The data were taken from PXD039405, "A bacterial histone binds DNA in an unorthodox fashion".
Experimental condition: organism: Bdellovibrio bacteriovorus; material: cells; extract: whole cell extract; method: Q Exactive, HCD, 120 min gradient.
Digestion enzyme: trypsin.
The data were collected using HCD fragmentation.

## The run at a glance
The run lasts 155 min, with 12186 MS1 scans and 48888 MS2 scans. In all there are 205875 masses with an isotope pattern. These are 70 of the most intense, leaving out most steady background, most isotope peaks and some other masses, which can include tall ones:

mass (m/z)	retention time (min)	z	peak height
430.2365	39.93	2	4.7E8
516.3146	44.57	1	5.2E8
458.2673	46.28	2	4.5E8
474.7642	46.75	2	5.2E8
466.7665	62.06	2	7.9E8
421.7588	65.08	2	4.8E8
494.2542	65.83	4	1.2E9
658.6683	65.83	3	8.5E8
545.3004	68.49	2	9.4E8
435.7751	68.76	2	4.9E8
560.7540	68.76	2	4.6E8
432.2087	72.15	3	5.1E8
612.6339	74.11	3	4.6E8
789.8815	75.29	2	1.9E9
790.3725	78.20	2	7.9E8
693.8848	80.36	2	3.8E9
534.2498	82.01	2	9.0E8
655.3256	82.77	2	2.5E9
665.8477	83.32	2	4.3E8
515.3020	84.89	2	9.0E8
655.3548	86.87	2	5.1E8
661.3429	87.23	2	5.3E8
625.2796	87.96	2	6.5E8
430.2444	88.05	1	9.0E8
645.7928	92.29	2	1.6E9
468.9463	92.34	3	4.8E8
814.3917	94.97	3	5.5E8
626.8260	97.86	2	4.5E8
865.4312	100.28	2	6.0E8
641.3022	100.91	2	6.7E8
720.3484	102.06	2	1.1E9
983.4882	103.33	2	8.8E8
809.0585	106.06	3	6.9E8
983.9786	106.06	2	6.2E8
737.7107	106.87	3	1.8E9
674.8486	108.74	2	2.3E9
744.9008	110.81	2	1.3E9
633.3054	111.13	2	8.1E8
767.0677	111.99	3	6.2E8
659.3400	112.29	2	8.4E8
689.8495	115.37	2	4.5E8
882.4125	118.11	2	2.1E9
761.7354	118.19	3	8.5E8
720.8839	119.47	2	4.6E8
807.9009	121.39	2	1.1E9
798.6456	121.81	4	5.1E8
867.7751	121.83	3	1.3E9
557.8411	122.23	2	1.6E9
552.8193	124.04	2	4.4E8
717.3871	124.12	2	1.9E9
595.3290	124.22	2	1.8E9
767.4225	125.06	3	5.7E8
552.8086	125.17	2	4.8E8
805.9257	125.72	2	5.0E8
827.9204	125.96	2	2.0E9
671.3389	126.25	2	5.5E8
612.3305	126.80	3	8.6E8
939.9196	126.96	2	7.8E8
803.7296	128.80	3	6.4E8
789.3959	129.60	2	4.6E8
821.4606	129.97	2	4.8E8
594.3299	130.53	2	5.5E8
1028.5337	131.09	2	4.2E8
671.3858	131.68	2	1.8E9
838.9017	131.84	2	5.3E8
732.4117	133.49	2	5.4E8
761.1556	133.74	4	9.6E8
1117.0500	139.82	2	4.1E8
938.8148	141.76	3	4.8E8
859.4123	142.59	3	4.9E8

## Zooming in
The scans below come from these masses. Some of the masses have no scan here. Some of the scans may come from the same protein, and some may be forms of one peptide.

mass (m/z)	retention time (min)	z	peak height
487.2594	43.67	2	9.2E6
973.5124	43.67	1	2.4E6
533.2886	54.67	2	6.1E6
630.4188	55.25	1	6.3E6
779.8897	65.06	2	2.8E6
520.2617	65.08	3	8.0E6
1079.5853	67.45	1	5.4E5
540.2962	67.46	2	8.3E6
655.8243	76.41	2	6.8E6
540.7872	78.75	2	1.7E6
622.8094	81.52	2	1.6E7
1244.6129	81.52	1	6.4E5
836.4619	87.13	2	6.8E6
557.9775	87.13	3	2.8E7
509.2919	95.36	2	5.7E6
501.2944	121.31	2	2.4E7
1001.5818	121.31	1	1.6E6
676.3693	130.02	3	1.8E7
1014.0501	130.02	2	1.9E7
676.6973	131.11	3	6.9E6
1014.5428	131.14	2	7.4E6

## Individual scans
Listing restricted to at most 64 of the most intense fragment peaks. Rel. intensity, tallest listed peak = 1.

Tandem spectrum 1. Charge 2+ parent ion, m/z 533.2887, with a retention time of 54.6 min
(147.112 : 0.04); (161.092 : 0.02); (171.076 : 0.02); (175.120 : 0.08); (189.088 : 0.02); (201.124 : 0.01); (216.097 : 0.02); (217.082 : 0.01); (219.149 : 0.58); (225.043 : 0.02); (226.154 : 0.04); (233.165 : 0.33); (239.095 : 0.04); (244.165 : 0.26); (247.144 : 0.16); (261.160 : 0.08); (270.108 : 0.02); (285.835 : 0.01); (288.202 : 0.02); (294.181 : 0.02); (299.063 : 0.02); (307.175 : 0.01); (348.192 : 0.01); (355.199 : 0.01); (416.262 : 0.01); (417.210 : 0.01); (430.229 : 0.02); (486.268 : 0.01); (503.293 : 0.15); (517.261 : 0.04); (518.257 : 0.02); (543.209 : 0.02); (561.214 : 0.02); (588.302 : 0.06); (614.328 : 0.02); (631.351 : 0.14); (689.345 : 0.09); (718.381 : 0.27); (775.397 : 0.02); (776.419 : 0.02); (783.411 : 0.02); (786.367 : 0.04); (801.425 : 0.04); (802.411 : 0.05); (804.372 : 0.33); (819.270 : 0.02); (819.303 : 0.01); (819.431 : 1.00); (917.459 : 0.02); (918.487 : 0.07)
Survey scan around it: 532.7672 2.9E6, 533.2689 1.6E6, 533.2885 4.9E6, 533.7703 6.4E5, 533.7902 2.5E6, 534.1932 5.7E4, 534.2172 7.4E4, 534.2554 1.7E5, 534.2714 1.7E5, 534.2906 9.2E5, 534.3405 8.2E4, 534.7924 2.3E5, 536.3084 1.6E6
What each peak is:
175.120: y1
288.202: y2
416.262: y3
503.293: y4
631.351: y5
718.381: y6
819.431: y7
247.144: b2
348.192: b3
486.268: y4-NH3
614.328: y5-NH3
307.175: y5-H2O++
801.425: y7-H2O
802.411: y7-NH3
417.210: b4-H2O
219.149: a2
161.092: int(TS-CO)
171.076: int(TS-H2O)
189.088: int(TS)
201.124: int(VT)
216.097: int(SQ)
Shortlist: {"FVTSQSQLR": "99%"}
Source protein: Uncharacterized protein (Bd1184, Q6MNQ6)
Another precursor seems to contribute: FIDTASGEPK, charge 2, m/z 532.77; its peaks: y1 147.112, y2 244.165, b2 261.160, y4 430.229, y5 517.261, y7 689.345, y8 804.372, y9 917.459

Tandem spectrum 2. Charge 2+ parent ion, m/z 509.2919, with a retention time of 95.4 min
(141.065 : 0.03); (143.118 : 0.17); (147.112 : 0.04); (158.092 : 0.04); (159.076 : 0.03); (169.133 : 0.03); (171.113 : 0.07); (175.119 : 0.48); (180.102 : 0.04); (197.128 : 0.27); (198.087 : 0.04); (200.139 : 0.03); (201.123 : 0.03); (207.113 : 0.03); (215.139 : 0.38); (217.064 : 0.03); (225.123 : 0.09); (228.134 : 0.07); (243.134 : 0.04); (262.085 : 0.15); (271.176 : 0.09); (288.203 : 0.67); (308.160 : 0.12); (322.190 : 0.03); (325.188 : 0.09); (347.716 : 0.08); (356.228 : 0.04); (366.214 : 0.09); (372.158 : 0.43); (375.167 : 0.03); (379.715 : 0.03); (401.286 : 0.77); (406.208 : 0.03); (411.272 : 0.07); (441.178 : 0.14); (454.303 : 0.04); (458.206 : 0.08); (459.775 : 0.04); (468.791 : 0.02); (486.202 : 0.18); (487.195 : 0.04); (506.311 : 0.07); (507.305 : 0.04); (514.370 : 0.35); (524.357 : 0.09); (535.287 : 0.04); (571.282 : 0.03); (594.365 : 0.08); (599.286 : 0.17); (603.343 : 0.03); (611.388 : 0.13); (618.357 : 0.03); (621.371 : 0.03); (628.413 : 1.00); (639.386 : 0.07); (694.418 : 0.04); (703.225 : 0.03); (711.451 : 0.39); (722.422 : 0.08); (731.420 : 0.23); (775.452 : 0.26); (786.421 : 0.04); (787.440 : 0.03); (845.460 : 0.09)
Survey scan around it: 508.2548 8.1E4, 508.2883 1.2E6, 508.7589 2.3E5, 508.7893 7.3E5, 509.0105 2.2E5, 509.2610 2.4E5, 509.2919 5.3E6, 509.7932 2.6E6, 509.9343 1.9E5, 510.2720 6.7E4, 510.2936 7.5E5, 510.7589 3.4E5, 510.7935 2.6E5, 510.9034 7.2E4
What each peak is:
175.119: y1
288.203: y2
401.286: y3
514.370: y4
628.413: y5
775.452: y6
243.134: b2
158.092: y1-NH3
271.176: y2-NH3
611.388: y5-NH3
711.451: y6-CH4SO
379.715: y6-NH3++
225.123: b2-H2O
372.158: b3-H2O
486.202: b4-H2O
599.286: b5-H2O
215.139: a2
200.139: int(NL-CO)
228.134: int(NL)
262.085: int(M(+15.99)N)
375.167: int(LM(+15.99)N)
454.303: int(NLIL)
Shortlist: {"ELM(+15.99)NLILR": "99%"}
Source protein: Uncharacterized protein (Bd1184, Q6MNQ6)

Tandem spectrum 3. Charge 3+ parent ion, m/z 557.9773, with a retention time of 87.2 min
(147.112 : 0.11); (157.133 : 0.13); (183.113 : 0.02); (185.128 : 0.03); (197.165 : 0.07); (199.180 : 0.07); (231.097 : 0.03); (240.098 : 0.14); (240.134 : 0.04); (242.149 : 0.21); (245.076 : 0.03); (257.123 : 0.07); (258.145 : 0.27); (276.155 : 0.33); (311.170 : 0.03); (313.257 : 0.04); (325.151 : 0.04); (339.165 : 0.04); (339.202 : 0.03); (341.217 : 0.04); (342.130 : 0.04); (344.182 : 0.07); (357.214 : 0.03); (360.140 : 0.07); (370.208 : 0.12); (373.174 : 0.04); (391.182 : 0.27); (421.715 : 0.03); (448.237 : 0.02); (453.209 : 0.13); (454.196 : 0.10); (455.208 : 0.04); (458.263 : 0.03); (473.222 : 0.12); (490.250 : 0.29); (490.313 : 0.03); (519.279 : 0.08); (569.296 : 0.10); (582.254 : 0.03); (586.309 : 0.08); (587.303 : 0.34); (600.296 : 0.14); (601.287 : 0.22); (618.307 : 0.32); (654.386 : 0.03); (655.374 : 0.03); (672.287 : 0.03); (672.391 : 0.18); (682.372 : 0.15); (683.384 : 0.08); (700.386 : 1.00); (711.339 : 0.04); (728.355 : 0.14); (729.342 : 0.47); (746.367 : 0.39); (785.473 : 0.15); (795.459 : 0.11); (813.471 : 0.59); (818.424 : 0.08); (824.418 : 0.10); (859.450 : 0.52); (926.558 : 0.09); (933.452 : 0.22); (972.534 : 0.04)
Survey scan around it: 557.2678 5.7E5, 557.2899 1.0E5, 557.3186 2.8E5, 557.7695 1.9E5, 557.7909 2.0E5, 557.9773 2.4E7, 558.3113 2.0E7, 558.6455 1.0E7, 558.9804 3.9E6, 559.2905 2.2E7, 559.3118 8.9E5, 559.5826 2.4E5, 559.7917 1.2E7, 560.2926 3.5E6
What each peak is:
147.112: y1
276.155: y2
391.182: y3
490.250: y4
618.307: y5
746.367: y6
859.450: y7
972.534: y8
357.214: b3
458.263: b4
587.303: b5
700.386: b6
813.471: b7
926.558: b8
258.145: y2-H2O
373.174: y3-H2O
473.222: y4-NH3
600.296: y5-H2O
601.287: y5-NH3
728.355: y6-H2O
729.342: y6-NH3
421.715: y7-NH3++
339.202: b3-H2O
569.296: b5-H2O
682.372: b6-H2O
795.459: b7-H2O
672.391: a6
785.473: a7
231.097: int(ET)
242.149: int(LQ)
245.076: int(DE)
257.123: int(QQ)
342.130: int(ETE-H2O)
344.182: int(TEL)
360.140: int(ETE)
370.208: int(LQQ)
Shortlist: {"KVETELILQQVDEK": "99%"}
Source protein: Uncharacterized protein (Bd1184, Q6MNQ6)

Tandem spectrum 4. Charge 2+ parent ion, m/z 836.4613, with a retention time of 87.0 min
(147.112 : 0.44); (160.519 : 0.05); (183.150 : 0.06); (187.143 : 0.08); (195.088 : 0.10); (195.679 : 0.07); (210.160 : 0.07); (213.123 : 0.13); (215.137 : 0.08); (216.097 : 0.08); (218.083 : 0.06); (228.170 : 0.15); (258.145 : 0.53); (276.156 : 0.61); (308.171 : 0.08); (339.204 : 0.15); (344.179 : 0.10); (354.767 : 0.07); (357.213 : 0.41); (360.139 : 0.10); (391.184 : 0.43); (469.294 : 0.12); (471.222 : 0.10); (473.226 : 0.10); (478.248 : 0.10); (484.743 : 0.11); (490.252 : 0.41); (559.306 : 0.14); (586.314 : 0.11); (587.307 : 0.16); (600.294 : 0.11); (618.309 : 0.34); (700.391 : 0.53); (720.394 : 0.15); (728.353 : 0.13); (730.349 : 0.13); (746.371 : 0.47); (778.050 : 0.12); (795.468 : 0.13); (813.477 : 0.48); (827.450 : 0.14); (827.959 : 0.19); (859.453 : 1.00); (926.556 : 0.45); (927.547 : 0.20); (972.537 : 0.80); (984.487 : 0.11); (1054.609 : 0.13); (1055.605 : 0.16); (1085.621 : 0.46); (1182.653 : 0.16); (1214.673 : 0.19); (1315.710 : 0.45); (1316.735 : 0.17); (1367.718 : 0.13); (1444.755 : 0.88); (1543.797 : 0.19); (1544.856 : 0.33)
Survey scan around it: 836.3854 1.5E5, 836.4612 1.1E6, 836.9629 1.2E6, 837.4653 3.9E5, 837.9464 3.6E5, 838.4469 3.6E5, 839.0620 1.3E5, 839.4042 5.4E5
Same neutral mass as scan 3, in a different charge state and at about the same time. Shared peaks include scan 3's y1, y2, y3, y4, y5, y6, y7 and y8.
What each peak is:
147.112: y1
276.156: y2
391.184: y3
490.252: y4
618.309: y5
746.371: y6
859.453: y7
972.537: y8
1085.621: y9
1214.673: y10
1315.710: y11
1444.755: y12
228.170: b2
357.213: b3
587.307: b5
700.391: b6
813.477: b7
926.556: b8
1054.609: b9
258.145: y2-H2O
473.226: y4-NH3
600.294: y5-H2O
728.353: y6-H2O
210.160: b2-H2O
339.204: b3-H2O
795.468: b7-H2O
559.306: a5
827.450: precursor-H2O++
344.179: int(TEL)
360.139: int(ETE)
471.222: int(QQVD)
827.959: precursor-H2O++ M+1
1055.605: b9 M+1
Shortlist: {"KVETELILQQVDEK": "99%"}
Source protein: Uncharacterized protein (Bd1184, Q6MNQ6)

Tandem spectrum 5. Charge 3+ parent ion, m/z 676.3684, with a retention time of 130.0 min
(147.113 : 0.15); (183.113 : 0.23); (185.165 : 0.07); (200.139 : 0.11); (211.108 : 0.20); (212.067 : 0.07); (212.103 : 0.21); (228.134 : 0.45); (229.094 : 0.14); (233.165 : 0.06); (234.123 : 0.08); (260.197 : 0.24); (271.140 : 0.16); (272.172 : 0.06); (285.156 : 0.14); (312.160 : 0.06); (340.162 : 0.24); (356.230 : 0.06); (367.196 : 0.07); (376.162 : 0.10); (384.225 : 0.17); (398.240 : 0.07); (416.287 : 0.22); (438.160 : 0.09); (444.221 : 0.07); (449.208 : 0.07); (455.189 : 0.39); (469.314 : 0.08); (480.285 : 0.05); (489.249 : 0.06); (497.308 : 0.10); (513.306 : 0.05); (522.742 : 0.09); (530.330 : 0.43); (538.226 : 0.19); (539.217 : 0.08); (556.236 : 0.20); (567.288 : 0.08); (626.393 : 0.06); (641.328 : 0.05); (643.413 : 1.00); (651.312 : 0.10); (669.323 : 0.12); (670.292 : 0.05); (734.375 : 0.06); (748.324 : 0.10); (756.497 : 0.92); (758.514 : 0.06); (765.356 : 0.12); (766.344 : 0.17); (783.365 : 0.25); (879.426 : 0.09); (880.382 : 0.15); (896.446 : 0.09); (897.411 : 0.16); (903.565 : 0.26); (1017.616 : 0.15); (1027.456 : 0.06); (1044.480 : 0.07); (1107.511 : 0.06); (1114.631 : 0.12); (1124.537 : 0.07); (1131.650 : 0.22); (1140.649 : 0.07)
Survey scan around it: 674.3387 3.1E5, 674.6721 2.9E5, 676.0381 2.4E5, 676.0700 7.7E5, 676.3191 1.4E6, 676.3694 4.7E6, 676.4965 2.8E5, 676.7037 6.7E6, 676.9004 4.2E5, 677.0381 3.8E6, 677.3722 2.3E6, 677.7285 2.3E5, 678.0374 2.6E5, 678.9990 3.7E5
What each peak is:
147.113: y1
260.197: y2
416.287: y4
530.330: y5
643.413: y6
756.497: y7
903.565: y8
1017.616: y9
1131.650: y10
228.134: b2
567.288: b5
783.365: b7
896.446: b8
1124.537: b10
513.306: y5-NH3
626.393: y6-NH3
1114.631: y10-NH3
211.108: b2-NH3
765.356: b7-H2O
766.344: b7-NH3
879.426: b8-NH3
1107.511: b10-NH3
200.139: a2
212.103: int(NP)
229.094: int(NN)
271.140: int(NGV)
285.156: int(LNG)
340.162: int(PNQ)
376.162: int(NNF)
384.225: int(LNGV)
398.240: int(LLNG)
455.189: int(PNQD)
489.249: int(INNF)
556.236: int(PNQDT)
669.323: int(PNQDTI)
Shortlist: {"LNPNQDTINNFLLNGVIK": "99%"}
Source protein: Uncharacterized protein (Bd1184, Q6MNQ6)

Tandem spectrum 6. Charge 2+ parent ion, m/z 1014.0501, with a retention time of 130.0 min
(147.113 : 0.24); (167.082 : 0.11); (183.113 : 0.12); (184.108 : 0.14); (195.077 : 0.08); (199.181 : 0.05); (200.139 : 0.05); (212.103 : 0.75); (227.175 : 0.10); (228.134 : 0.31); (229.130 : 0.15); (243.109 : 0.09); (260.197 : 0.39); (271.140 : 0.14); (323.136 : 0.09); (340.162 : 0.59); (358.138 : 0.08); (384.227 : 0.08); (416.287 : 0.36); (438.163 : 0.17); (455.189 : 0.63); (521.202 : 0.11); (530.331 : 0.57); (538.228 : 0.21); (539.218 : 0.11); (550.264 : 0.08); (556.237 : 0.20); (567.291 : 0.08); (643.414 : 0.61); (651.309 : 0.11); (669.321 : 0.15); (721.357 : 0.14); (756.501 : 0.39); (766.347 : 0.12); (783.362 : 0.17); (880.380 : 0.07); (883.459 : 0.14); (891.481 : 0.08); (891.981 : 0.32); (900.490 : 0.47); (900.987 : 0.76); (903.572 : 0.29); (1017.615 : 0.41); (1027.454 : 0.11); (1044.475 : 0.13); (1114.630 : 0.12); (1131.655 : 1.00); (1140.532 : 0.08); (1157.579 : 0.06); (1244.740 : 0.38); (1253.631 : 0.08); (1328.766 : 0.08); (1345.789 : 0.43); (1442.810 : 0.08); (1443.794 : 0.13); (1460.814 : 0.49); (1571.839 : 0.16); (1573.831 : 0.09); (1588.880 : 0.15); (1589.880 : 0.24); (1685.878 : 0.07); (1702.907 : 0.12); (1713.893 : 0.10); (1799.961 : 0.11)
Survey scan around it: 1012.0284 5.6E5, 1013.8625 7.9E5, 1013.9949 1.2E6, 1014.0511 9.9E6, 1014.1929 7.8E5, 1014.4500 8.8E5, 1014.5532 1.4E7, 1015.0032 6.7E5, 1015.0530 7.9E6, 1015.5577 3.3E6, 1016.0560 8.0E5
Same neutral mass as scan 5, in a different charge state and at about the same time. Recurring here: scan 5's y2, y4, y5, y6, y7, y8, y9 and y10.
What each peak is:
147.113: y1
260.197: y2
416.287: y4
530.331: y5
643.414: y6
756.501: y7
903.572: y8
1017.615: y9
1131.655: y10
1244.740: y11
1345.789: y12
1460.814: y13
1588.880: y14
1702.907: y15
1799.961: y16
900.490: y16++
228.134: b2
567.291: b5
783.362: b7
1114.630: y10-NH3
1328.766: y12-NH3
1442.810: y13-H2O
1443.794: y13-NH3
1571.839: y14-NH3
1685.878: y15-NH3
891.481: y16-H2O++
891.981: y16-NH3++
550.264: b5-NH3
766.347: b7-NH3
200.139: a2
184.108: int(NP-CO)
199.181: int(LL-CO)
212.103: int(NP)
227.175: int(LL)
243.109: int(NQ)
271.140: int(NGV)
340.162: int(PNQ)
358.138: int(NQD)
384.227: int(LNGV)
455.189: int(PNQD)
556.237: int(PNQDT)
669.321: int(PNQDTI)
900.987: y16++ M+1
1589.880: y14 M+1
Shortlist: {"LNPNQDTINNFLLNGVIK": "99%"}
Source protein: Uncharacterized protein (Bd1184, Q6MNQ6)

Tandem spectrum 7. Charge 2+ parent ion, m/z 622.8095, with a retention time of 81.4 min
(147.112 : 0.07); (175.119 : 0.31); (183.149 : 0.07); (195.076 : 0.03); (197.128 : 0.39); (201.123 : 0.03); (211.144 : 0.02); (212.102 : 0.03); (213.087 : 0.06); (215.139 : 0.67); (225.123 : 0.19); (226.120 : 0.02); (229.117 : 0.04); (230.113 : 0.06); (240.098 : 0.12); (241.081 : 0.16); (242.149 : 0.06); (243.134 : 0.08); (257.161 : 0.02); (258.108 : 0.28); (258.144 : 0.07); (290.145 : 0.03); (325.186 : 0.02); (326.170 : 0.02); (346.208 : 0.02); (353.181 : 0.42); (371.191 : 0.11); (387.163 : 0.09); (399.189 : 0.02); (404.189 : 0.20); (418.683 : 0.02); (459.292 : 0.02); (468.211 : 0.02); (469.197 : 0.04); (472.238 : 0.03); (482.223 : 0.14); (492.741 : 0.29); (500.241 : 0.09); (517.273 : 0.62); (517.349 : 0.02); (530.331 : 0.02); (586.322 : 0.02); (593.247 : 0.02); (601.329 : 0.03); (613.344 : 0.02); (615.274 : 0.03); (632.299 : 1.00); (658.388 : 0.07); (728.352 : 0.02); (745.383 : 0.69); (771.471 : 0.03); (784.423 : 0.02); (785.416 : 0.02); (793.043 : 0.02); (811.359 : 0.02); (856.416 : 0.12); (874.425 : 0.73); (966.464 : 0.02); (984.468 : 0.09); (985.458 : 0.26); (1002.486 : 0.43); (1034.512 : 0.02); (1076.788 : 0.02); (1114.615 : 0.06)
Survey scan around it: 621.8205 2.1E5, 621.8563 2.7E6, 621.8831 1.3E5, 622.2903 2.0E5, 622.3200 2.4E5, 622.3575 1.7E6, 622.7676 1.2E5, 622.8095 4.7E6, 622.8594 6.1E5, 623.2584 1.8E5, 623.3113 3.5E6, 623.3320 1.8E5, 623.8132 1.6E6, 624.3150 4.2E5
What each peak is:
175.119: y1
290.145: y2
404.189: y3
517.273: y4
632.299: y5
745.383: y6
874.425: y7
1002.486: y8
243.134: b2
371.191: b3
728.352: b6
387.163: y3-NH3
615.274: y5-NH3
856.416: y7-H2O
984.468: y8-H2O
985.458: y8-NH3
492.741: y8-H2O++
225.123: b2-H2O
353.181: b3-H2O
482.223: b4-H2O
215.139: a2
201.123: int(ID-CO)
229.117: int(ID)
230.113: int(QE-CO)
240.098: int(QE-H2O)
242.149: int(IQ)
258.108: int(QE)
Shortlist: {"EIQEIDLNDR": "99%"}
Source protein: Uncharacterized protein (Bd1184, Q6MNQ6)
Another precursor seems to contribute: KDDLIQALAQK, charge 2, m/z 621.86; its peaks: y1 147.112, y3 346.208, y4 459.292, b4 472.238, y5 530.331, y6 658.388, y7 771.471, b7 784.423, y10 1114.615

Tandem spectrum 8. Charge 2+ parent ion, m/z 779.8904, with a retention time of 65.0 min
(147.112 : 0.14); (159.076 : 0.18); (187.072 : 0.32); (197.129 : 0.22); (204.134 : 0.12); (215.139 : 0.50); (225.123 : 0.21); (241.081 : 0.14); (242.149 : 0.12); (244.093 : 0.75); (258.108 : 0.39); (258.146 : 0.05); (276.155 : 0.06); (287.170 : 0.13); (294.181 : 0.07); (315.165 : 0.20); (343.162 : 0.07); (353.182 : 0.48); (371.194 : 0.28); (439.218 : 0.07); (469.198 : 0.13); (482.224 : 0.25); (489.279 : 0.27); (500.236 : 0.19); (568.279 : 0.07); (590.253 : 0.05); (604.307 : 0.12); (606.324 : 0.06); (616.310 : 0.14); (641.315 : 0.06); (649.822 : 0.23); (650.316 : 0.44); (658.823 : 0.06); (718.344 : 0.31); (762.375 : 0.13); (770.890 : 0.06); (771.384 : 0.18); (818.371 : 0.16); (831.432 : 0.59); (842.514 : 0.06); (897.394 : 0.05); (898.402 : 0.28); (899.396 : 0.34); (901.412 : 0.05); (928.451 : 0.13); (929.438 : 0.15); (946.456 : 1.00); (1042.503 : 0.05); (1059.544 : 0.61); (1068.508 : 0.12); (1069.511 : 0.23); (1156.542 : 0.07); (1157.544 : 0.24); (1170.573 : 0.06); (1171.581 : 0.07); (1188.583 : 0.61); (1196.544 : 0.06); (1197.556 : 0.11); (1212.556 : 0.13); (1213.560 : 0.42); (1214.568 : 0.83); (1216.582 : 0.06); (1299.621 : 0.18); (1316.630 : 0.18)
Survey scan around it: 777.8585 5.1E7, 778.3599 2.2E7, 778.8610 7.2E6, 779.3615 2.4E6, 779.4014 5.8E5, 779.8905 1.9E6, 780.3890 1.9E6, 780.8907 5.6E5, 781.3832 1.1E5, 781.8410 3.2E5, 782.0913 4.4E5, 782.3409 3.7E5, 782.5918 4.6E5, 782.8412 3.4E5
Compared with scan 7, the neutral mass is about 314.16 Da heavier. Recurring here: that scan's b3. Moved by the same mass: that scan's y1 to 489.279 (y4 here), y2 to 604.307 (y5 here), y3 to 718.344 (y6 here), y4 to 831.432 (y7 here), y5 to 946.456 (y8 here).
What each peak is:
147.112: y1
204.134: y2
489.279: y4
604.307: y5
718.344: y6
831.432: y7
946.456: y8
1059.544: y9
1188.583: y10
1316.630: y11
658.823: y11++
371.194: b3
500.236: b4
315.165: y3-H2O
928.451: y8-H2O
929.438: y8-NH3
1042.503: y9-NH3
1170.573: y10-H2O
1299.621: y11-NH3
649.822: y11-H2O++
650.316: y11-NH3++
225.123: b2-H2O
353.182: b3-H2O
482.224: b4-H2O
215.139: a2
770.890: precursor-H2O++
771.384: precursor-NH3++
159.076: int(EG-CO)
187.072: int(EG)
242.149: int(IQ)
258.108: int(QE)
343.162: int(DLN)
1171.581: y10-H2O M+1
Shortlist: {"EIQEIDLNDREGK": "99%"}
Source protein: Uncharacterized protein (Bd1184, Q6MNQ6)

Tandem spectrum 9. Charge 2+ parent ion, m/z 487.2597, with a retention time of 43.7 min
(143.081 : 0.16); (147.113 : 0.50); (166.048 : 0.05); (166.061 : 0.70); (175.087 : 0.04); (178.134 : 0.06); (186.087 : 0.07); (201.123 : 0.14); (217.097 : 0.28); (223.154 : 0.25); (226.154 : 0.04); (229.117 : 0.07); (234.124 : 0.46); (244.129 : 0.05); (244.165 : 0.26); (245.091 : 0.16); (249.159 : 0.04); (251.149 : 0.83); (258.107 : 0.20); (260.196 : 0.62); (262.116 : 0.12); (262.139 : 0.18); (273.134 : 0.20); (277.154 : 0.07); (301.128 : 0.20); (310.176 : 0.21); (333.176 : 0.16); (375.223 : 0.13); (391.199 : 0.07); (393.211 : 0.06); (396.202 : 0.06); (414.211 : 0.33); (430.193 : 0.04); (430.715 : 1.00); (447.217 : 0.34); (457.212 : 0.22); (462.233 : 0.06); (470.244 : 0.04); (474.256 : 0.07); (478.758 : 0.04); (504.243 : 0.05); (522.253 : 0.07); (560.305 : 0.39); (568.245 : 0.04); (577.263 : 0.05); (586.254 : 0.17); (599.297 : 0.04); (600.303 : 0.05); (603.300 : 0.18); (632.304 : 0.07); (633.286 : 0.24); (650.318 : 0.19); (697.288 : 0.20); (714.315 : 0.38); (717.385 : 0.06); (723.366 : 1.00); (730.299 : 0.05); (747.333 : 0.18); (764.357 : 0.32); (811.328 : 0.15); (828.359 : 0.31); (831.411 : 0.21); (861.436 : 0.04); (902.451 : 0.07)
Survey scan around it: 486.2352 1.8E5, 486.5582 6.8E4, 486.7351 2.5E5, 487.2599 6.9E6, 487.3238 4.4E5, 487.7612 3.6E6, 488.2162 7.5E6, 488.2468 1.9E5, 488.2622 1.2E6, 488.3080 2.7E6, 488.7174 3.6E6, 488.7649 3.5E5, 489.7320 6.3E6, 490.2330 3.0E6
What each peak is:
147.113: y1
262.139: y2
333.176: y3
447.217: y4
560.305: y5
723.366: y6
430.715: y7++
251.149: b2
414.211: b3
244.129: y2-H2O
430.193: y4-NH3
396.202: b3-H2O
223.154: a2
391.199: int(YLN)
462.233: int(YLNA)
Shortlist: {"IHYLNADK": "99%"}
Source protein: Uncharacterized protein (Bd1184, Q6MNQ6)
Another precursor seems to contribute: AADLETEPK, charge 2, m/z 487.25; its peaks: b2 143.081, y2 244.165, b3 258.107, y4 474.256, y5 603.300, y7 831.411, y8 902.451

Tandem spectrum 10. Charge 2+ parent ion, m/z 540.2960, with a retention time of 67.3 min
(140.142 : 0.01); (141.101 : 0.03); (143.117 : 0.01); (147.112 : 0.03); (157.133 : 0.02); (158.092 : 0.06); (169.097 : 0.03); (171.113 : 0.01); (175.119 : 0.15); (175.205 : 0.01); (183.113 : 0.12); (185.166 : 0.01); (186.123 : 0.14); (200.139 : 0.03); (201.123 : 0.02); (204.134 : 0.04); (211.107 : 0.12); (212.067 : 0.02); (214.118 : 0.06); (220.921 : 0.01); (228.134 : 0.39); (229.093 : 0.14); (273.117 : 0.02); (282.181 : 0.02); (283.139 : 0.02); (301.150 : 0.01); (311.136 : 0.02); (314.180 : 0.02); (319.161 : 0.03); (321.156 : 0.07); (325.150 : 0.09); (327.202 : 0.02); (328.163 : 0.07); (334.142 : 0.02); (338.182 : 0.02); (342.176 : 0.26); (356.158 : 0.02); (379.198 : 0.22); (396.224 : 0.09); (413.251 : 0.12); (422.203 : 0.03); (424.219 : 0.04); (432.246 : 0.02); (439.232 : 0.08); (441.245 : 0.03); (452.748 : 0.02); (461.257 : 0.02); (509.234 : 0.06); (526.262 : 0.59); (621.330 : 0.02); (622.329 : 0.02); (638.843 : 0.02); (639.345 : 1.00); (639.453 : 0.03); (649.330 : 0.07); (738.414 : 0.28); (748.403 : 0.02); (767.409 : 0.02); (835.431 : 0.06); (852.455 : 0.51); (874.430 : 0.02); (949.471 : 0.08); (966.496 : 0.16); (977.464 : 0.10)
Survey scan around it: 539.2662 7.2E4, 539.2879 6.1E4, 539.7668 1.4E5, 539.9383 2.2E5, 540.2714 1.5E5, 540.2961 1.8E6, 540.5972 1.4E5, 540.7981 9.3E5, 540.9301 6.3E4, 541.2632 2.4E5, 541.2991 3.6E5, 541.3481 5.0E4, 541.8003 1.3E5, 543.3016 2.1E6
What each peak is:
175.119: y1
338.182: y2
439.232: y3
526.262: y4
639.345: y5
738.414: y6
852.455: y7
966.496: y8
228.134: b2
342.176: b3
441.245: b4
158.092: y1-NH3
321.156: y2-NH3
422.203: y3-NH3
509.234: y4-NH3
621.330: y5-H2O
835.431: y7-NH3
949.471: y8-NH3
211.107: b2-NH3
325.150: b3-NH3
424.219: b4-NH3
200.139: a2
314.180: a3
413.251: a4
183.113: int(IS-H2O)
186.123: int(NV-CO)
201.123: int(IS)
214.118: int(NV)
229.093: int(NN)
327.202: int(NVI)
328.163: int(NNV)
Shortlist: {"LNNVISTYR": "99%"}
Source protein: Uncharacterized protein (Bd1184, Q6MNQ6)

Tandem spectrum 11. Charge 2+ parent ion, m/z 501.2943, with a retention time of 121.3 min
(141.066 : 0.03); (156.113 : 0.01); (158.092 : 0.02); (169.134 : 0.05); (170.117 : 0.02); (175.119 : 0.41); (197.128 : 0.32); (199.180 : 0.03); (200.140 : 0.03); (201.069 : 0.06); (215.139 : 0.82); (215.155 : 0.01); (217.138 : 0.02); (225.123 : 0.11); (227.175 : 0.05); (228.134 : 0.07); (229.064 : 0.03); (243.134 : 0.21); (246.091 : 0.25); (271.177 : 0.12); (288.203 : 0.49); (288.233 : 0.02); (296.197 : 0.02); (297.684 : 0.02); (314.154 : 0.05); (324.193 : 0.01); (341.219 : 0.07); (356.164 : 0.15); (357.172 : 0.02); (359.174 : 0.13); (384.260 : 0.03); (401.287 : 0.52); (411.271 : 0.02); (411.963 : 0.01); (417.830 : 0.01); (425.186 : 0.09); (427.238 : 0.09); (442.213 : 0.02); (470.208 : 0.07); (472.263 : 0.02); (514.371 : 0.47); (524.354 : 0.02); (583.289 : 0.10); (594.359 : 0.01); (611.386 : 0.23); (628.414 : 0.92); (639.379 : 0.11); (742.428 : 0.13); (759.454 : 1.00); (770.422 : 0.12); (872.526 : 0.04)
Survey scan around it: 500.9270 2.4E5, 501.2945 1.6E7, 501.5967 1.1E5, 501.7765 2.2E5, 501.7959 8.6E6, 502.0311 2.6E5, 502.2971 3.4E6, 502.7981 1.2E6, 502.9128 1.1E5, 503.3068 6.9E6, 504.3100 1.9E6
Against scan 2, the neutral mass is about 16.00 Da lighter. Shared peaks include that scan's b2, y1, y2, y3, y4 and y5. Moved by the same mass: that scan's y6 to 759.454.
What each peak is:
175.119: y1
288.203: y2
401.287: y3
514.371: y4
628.414: y5
759.454: y6
243.134: b2
158.092: y1-NH3
271.177: y2-NH3
384.260: y3-NH3
611.386: y5-NH3
742.428: y6-NH3
225.123: b2-H2O
356.164: b3-H2O
470.208: b4-H2O
583.289: b5-H2O
215.139: a2
199.180: int(LI-CO)
200.140: int(NL-CO)
227.175: int(LI)
228.134: int(NL)
246.091: int(MN)
341.219: int(NLI)
359.174: int(LMN)
Shortlist: {"ELMNLILR": "99%"}
Source protein: Uncharacterized protein (Bd1184, Q6MNQ6)

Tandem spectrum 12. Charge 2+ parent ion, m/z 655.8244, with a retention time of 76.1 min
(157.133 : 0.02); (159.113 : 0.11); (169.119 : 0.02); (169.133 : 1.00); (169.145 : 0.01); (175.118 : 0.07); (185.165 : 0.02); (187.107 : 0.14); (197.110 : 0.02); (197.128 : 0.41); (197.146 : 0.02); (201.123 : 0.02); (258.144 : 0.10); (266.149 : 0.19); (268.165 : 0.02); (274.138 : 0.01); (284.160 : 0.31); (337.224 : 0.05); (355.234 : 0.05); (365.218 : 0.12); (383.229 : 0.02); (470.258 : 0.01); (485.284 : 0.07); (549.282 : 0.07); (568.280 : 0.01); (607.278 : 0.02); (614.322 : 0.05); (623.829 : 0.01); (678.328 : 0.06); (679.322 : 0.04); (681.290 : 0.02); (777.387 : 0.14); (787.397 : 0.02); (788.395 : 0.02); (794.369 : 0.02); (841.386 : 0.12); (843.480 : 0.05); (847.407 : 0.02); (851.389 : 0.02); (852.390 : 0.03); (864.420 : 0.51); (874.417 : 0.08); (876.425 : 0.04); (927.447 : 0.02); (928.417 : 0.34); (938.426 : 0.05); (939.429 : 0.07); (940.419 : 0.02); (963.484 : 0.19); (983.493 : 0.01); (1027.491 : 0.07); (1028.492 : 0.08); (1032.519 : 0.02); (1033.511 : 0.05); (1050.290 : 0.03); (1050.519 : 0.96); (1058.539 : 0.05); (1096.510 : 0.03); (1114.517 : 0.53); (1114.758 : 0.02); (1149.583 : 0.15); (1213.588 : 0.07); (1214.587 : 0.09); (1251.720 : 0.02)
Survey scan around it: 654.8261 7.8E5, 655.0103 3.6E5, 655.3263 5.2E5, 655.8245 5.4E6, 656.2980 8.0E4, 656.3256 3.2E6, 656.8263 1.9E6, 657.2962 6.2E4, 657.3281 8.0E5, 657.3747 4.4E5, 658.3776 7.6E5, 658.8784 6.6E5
What each peak is:
175.118: y1
549.282: y4
678.328: y5
841.386: y6
928.417: y7
1027.491: y8
1114.517: y9
1213.588: y10
197.128: b2
284.160: b3
383.229: b4
470.258: b5
485.284: y4-CH4SO
614.322: y5-CH4SO
777.387: y6-CH4SO
864.420: y7-CH4SO
963.484: y8-CH4SO
1050.519: y9-CH4SO
1096.510: y9-H2O
1149.583: y10-CH4SO
266.149: b3-H2O
365.218: b4-H2O
169.133: a2
355.234: a4
623.829: precursor-CH4SO++
159.113: int(VS-CO)
187.107: int(VS)
274.138: int(SVS)
1028.492: y8 M+1
1214.587: y10 M+1
Shortlist: {"PVSVSYENLM(+15.99)R": "99%"}
Source protein: Uncharacterized protein (Bd1184, Q6MNQ6)

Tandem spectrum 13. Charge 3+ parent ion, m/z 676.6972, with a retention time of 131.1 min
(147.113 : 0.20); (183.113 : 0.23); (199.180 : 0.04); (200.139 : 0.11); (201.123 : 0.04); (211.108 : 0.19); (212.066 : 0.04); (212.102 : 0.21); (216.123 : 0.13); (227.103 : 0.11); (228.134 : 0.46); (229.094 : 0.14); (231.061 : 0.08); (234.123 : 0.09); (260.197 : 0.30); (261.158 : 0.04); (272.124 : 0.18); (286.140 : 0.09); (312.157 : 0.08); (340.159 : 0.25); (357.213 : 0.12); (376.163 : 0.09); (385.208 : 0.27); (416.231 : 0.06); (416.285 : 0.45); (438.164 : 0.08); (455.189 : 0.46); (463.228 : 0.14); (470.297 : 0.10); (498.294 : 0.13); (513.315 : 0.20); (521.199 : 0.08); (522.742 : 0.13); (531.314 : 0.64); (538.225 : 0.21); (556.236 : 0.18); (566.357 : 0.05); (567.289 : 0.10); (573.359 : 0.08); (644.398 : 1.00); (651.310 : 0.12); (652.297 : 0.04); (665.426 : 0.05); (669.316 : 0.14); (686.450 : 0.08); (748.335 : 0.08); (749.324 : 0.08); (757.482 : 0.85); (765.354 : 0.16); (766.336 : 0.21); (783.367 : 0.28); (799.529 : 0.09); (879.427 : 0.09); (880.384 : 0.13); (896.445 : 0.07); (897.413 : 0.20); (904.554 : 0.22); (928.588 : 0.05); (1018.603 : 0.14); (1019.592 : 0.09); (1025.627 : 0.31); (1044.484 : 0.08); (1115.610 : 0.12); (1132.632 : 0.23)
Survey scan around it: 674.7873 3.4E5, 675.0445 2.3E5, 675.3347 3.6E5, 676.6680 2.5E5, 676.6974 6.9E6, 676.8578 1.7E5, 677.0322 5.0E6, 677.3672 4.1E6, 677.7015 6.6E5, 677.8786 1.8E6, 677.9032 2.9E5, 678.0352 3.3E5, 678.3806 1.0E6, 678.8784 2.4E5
Relative to scan 6, the neutral mass is about 0.98 Da heavier. Shared peaks include scan 6's b2, b5, b7, y1, y2 and y4. Shifted by that mass: that scan's y5 to 531.314, y6 to 644.398, y7 to 757.482, y8 to 904.554, y9 to 1018.603.
What each peak is:
147.113: y1
260.197: y2
416.285: y4
531.314: y5
644.398: y6
757.482: y7
904.554: y8
1018.603: y9
1132.632: y10
228.134: b2
567.289: b5
783.367: b7
896.445: b8
1115.610: y10-NH3
211.108: b2-NH3
765.354: b7-H2O
766.336: b7-NH3
879.427: b8-NH3
200.139: a2
212.102: int(NP)
229.094: int(NN)
261.158: int(FL)
272.124: int(N(+0.98)GV)
286.140: int(LN(+0.98)G)
340.159: int(PNQ)
376.163: int(NNF)
385.208: int(LN(+0.98)GV)
455.189: int(PNQD)
556.236: int(PNQDT)
669.316: int(PNQDTI)
Shortlist: {"LNPNQDTINNFLLN(+0.98)GVIK": "99%"}
Source protein: Uncharacterized protein (Bd1184, Q6MNQ6)

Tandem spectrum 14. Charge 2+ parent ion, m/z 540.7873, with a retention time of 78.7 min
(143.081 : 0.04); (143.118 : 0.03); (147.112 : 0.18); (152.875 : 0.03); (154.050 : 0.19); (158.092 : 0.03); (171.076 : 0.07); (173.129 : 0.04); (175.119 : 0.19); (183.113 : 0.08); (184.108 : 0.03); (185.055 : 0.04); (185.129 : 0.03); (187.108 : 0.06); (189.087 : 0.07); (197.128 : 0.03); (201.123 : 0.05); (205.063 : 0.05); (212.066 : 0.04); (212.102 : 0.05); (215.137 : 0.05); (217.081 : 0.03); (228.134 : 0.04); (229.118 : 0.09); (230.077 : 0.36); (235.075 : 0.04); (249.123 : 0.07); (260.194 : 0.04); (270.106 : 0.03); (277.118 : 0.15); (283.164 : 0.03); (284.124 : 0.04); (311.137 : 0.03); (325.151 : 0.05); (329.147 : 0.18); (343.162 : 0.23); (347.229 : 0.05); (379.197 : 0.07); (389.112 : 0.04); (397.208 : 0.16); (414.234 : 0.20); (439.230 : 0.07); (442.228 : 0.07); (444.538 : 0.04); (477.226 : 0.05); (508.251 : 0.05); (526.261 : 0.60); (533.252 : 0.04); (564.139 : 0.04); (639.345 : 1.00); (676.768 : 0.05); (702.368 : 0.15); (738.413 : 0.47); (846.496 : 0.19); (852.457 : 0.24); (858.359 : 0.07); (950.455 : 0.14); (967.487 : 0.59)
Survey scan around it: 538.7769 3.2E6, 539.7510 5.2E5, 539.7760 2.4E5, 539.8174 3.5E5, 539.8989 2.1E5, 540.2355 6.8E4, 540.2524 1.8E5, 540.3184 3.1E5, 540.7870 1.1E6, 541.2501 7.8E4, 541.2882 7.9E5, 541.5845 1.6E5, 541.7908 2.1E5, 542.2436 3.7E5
Relative to scan 10, the neutral mass is about 0.98 Da heavier. The peaks in common include scan 10's y1, y3, y4, y5, y6 and y7. Moved by the same mass: scan 10's b2 to 229.118, b3 to 343.162, b4 to 442.228, y8 to 967.487.
What each peak is:
175.119: y1
439.230: y3
526.261: y4
639.345: y5
738.413: y6
852.457: y7
967.487: y8
229.118: b2
343.162: b3
442.228: b4
158.092: y1-NH3
508.251: y4-H2O
950.455: y8-NH3
325.151: b3-H2O
201.123: a2
414.234: a4
171.076: int(ST-H2O)
189.087: int(ST)
230.077: int(N(+0.98)N)
329.147: int(N(+0.98)NV)
Shortlist: {"LN(+0.98)NVISTYR": "99%"}
Source protein: Uncharacterized protein (Bd1184, Q6MNQ6)

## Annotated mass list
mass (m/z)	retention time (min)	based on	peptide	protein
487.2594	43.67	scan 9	IHYLNADK	Uncharacterized protein (Q6MNQ6)
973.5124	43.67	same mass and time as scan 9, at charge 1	IHYLNADK	Uncharacterized protein (Q6MNQ6)
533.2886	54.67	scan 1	FVTSQSQLR	Uncharacterized protein (Q6MNQ6)
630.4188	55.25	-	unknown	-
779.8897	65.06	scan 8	EIQEIDLNDREGK	Uncharacterized protein (Q6MNQ6)
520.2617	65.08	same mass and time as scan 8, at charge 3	EIQEIDLNDREGK	Uncharacterized protein (Q6MNQ6)
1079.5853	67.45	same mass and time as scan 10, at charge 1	LNNVISTYR	Uncharacterized protein (Q6MNQ6)
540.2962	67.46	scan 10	LNNVISTYR	Uncharacterized protein (Q6MNQ6)
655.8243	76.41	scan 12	PVSVSYENLM(+15.99)R	Uncharacterized protein (Q6MNQ6)
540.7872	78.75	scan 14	LN(+0.98)NVISTYR	Uncharacterized protein (Q6MNQ6)
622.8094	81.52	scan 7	EIQEIDLNDR	Uncharacterized protein (Q6MNQ6)
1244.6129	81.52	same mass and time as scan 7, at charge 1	EIQEIDLNDR	Uncharacterized protein (Q6MNQ6)
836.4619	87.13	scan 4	KVETELILQQVDEK	Uncharacterized protein (Q6MNQ6)
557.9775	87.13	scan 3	KVETELILQQVDEK	Uncharacterized protein (Q6MNQ6)
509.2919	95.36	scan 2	ELM(+15.99)NLILR	Uncharacterized protein (Q6MNQ6)
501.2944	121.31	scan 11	ELMNLILR	Uncharacterized protein (Q6MNQ6)
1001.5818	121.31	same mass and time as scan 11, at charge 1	ELMNLILR	Uncharacterized protein (Q6MNQ6)
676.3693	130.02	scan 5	LNPNQDTINNFLLNGVIK	Uncharacterized protein (Q6MNQ6)
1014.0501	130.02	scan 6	LNPNQDTINNFLLNGVIK	Uncharacterized protein (Q6MNQ6)
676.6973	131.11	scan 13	LNPNQDTINNFLLN(+0.98)GVIK	Uncharacterized protein (Q6MNQ6)
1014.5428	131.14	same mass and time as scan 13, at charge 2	LNPNQDTINNFLLN(+0.98)GVIK	Uncharacterized protein (Q6MNQ6)

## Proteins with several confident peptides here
- Scans 1, 2, 3, 4, 5, 6, 7, 8, 9, 10, 11, 12, 13 and 14: 9 peptides of Uncharacterized protein (Bd1184, Q6MNQ6). These scans cover residues 24-34, 61-69, 73-88, 96-109, 123-140, 151-159 and 164-176 of its 196 residues.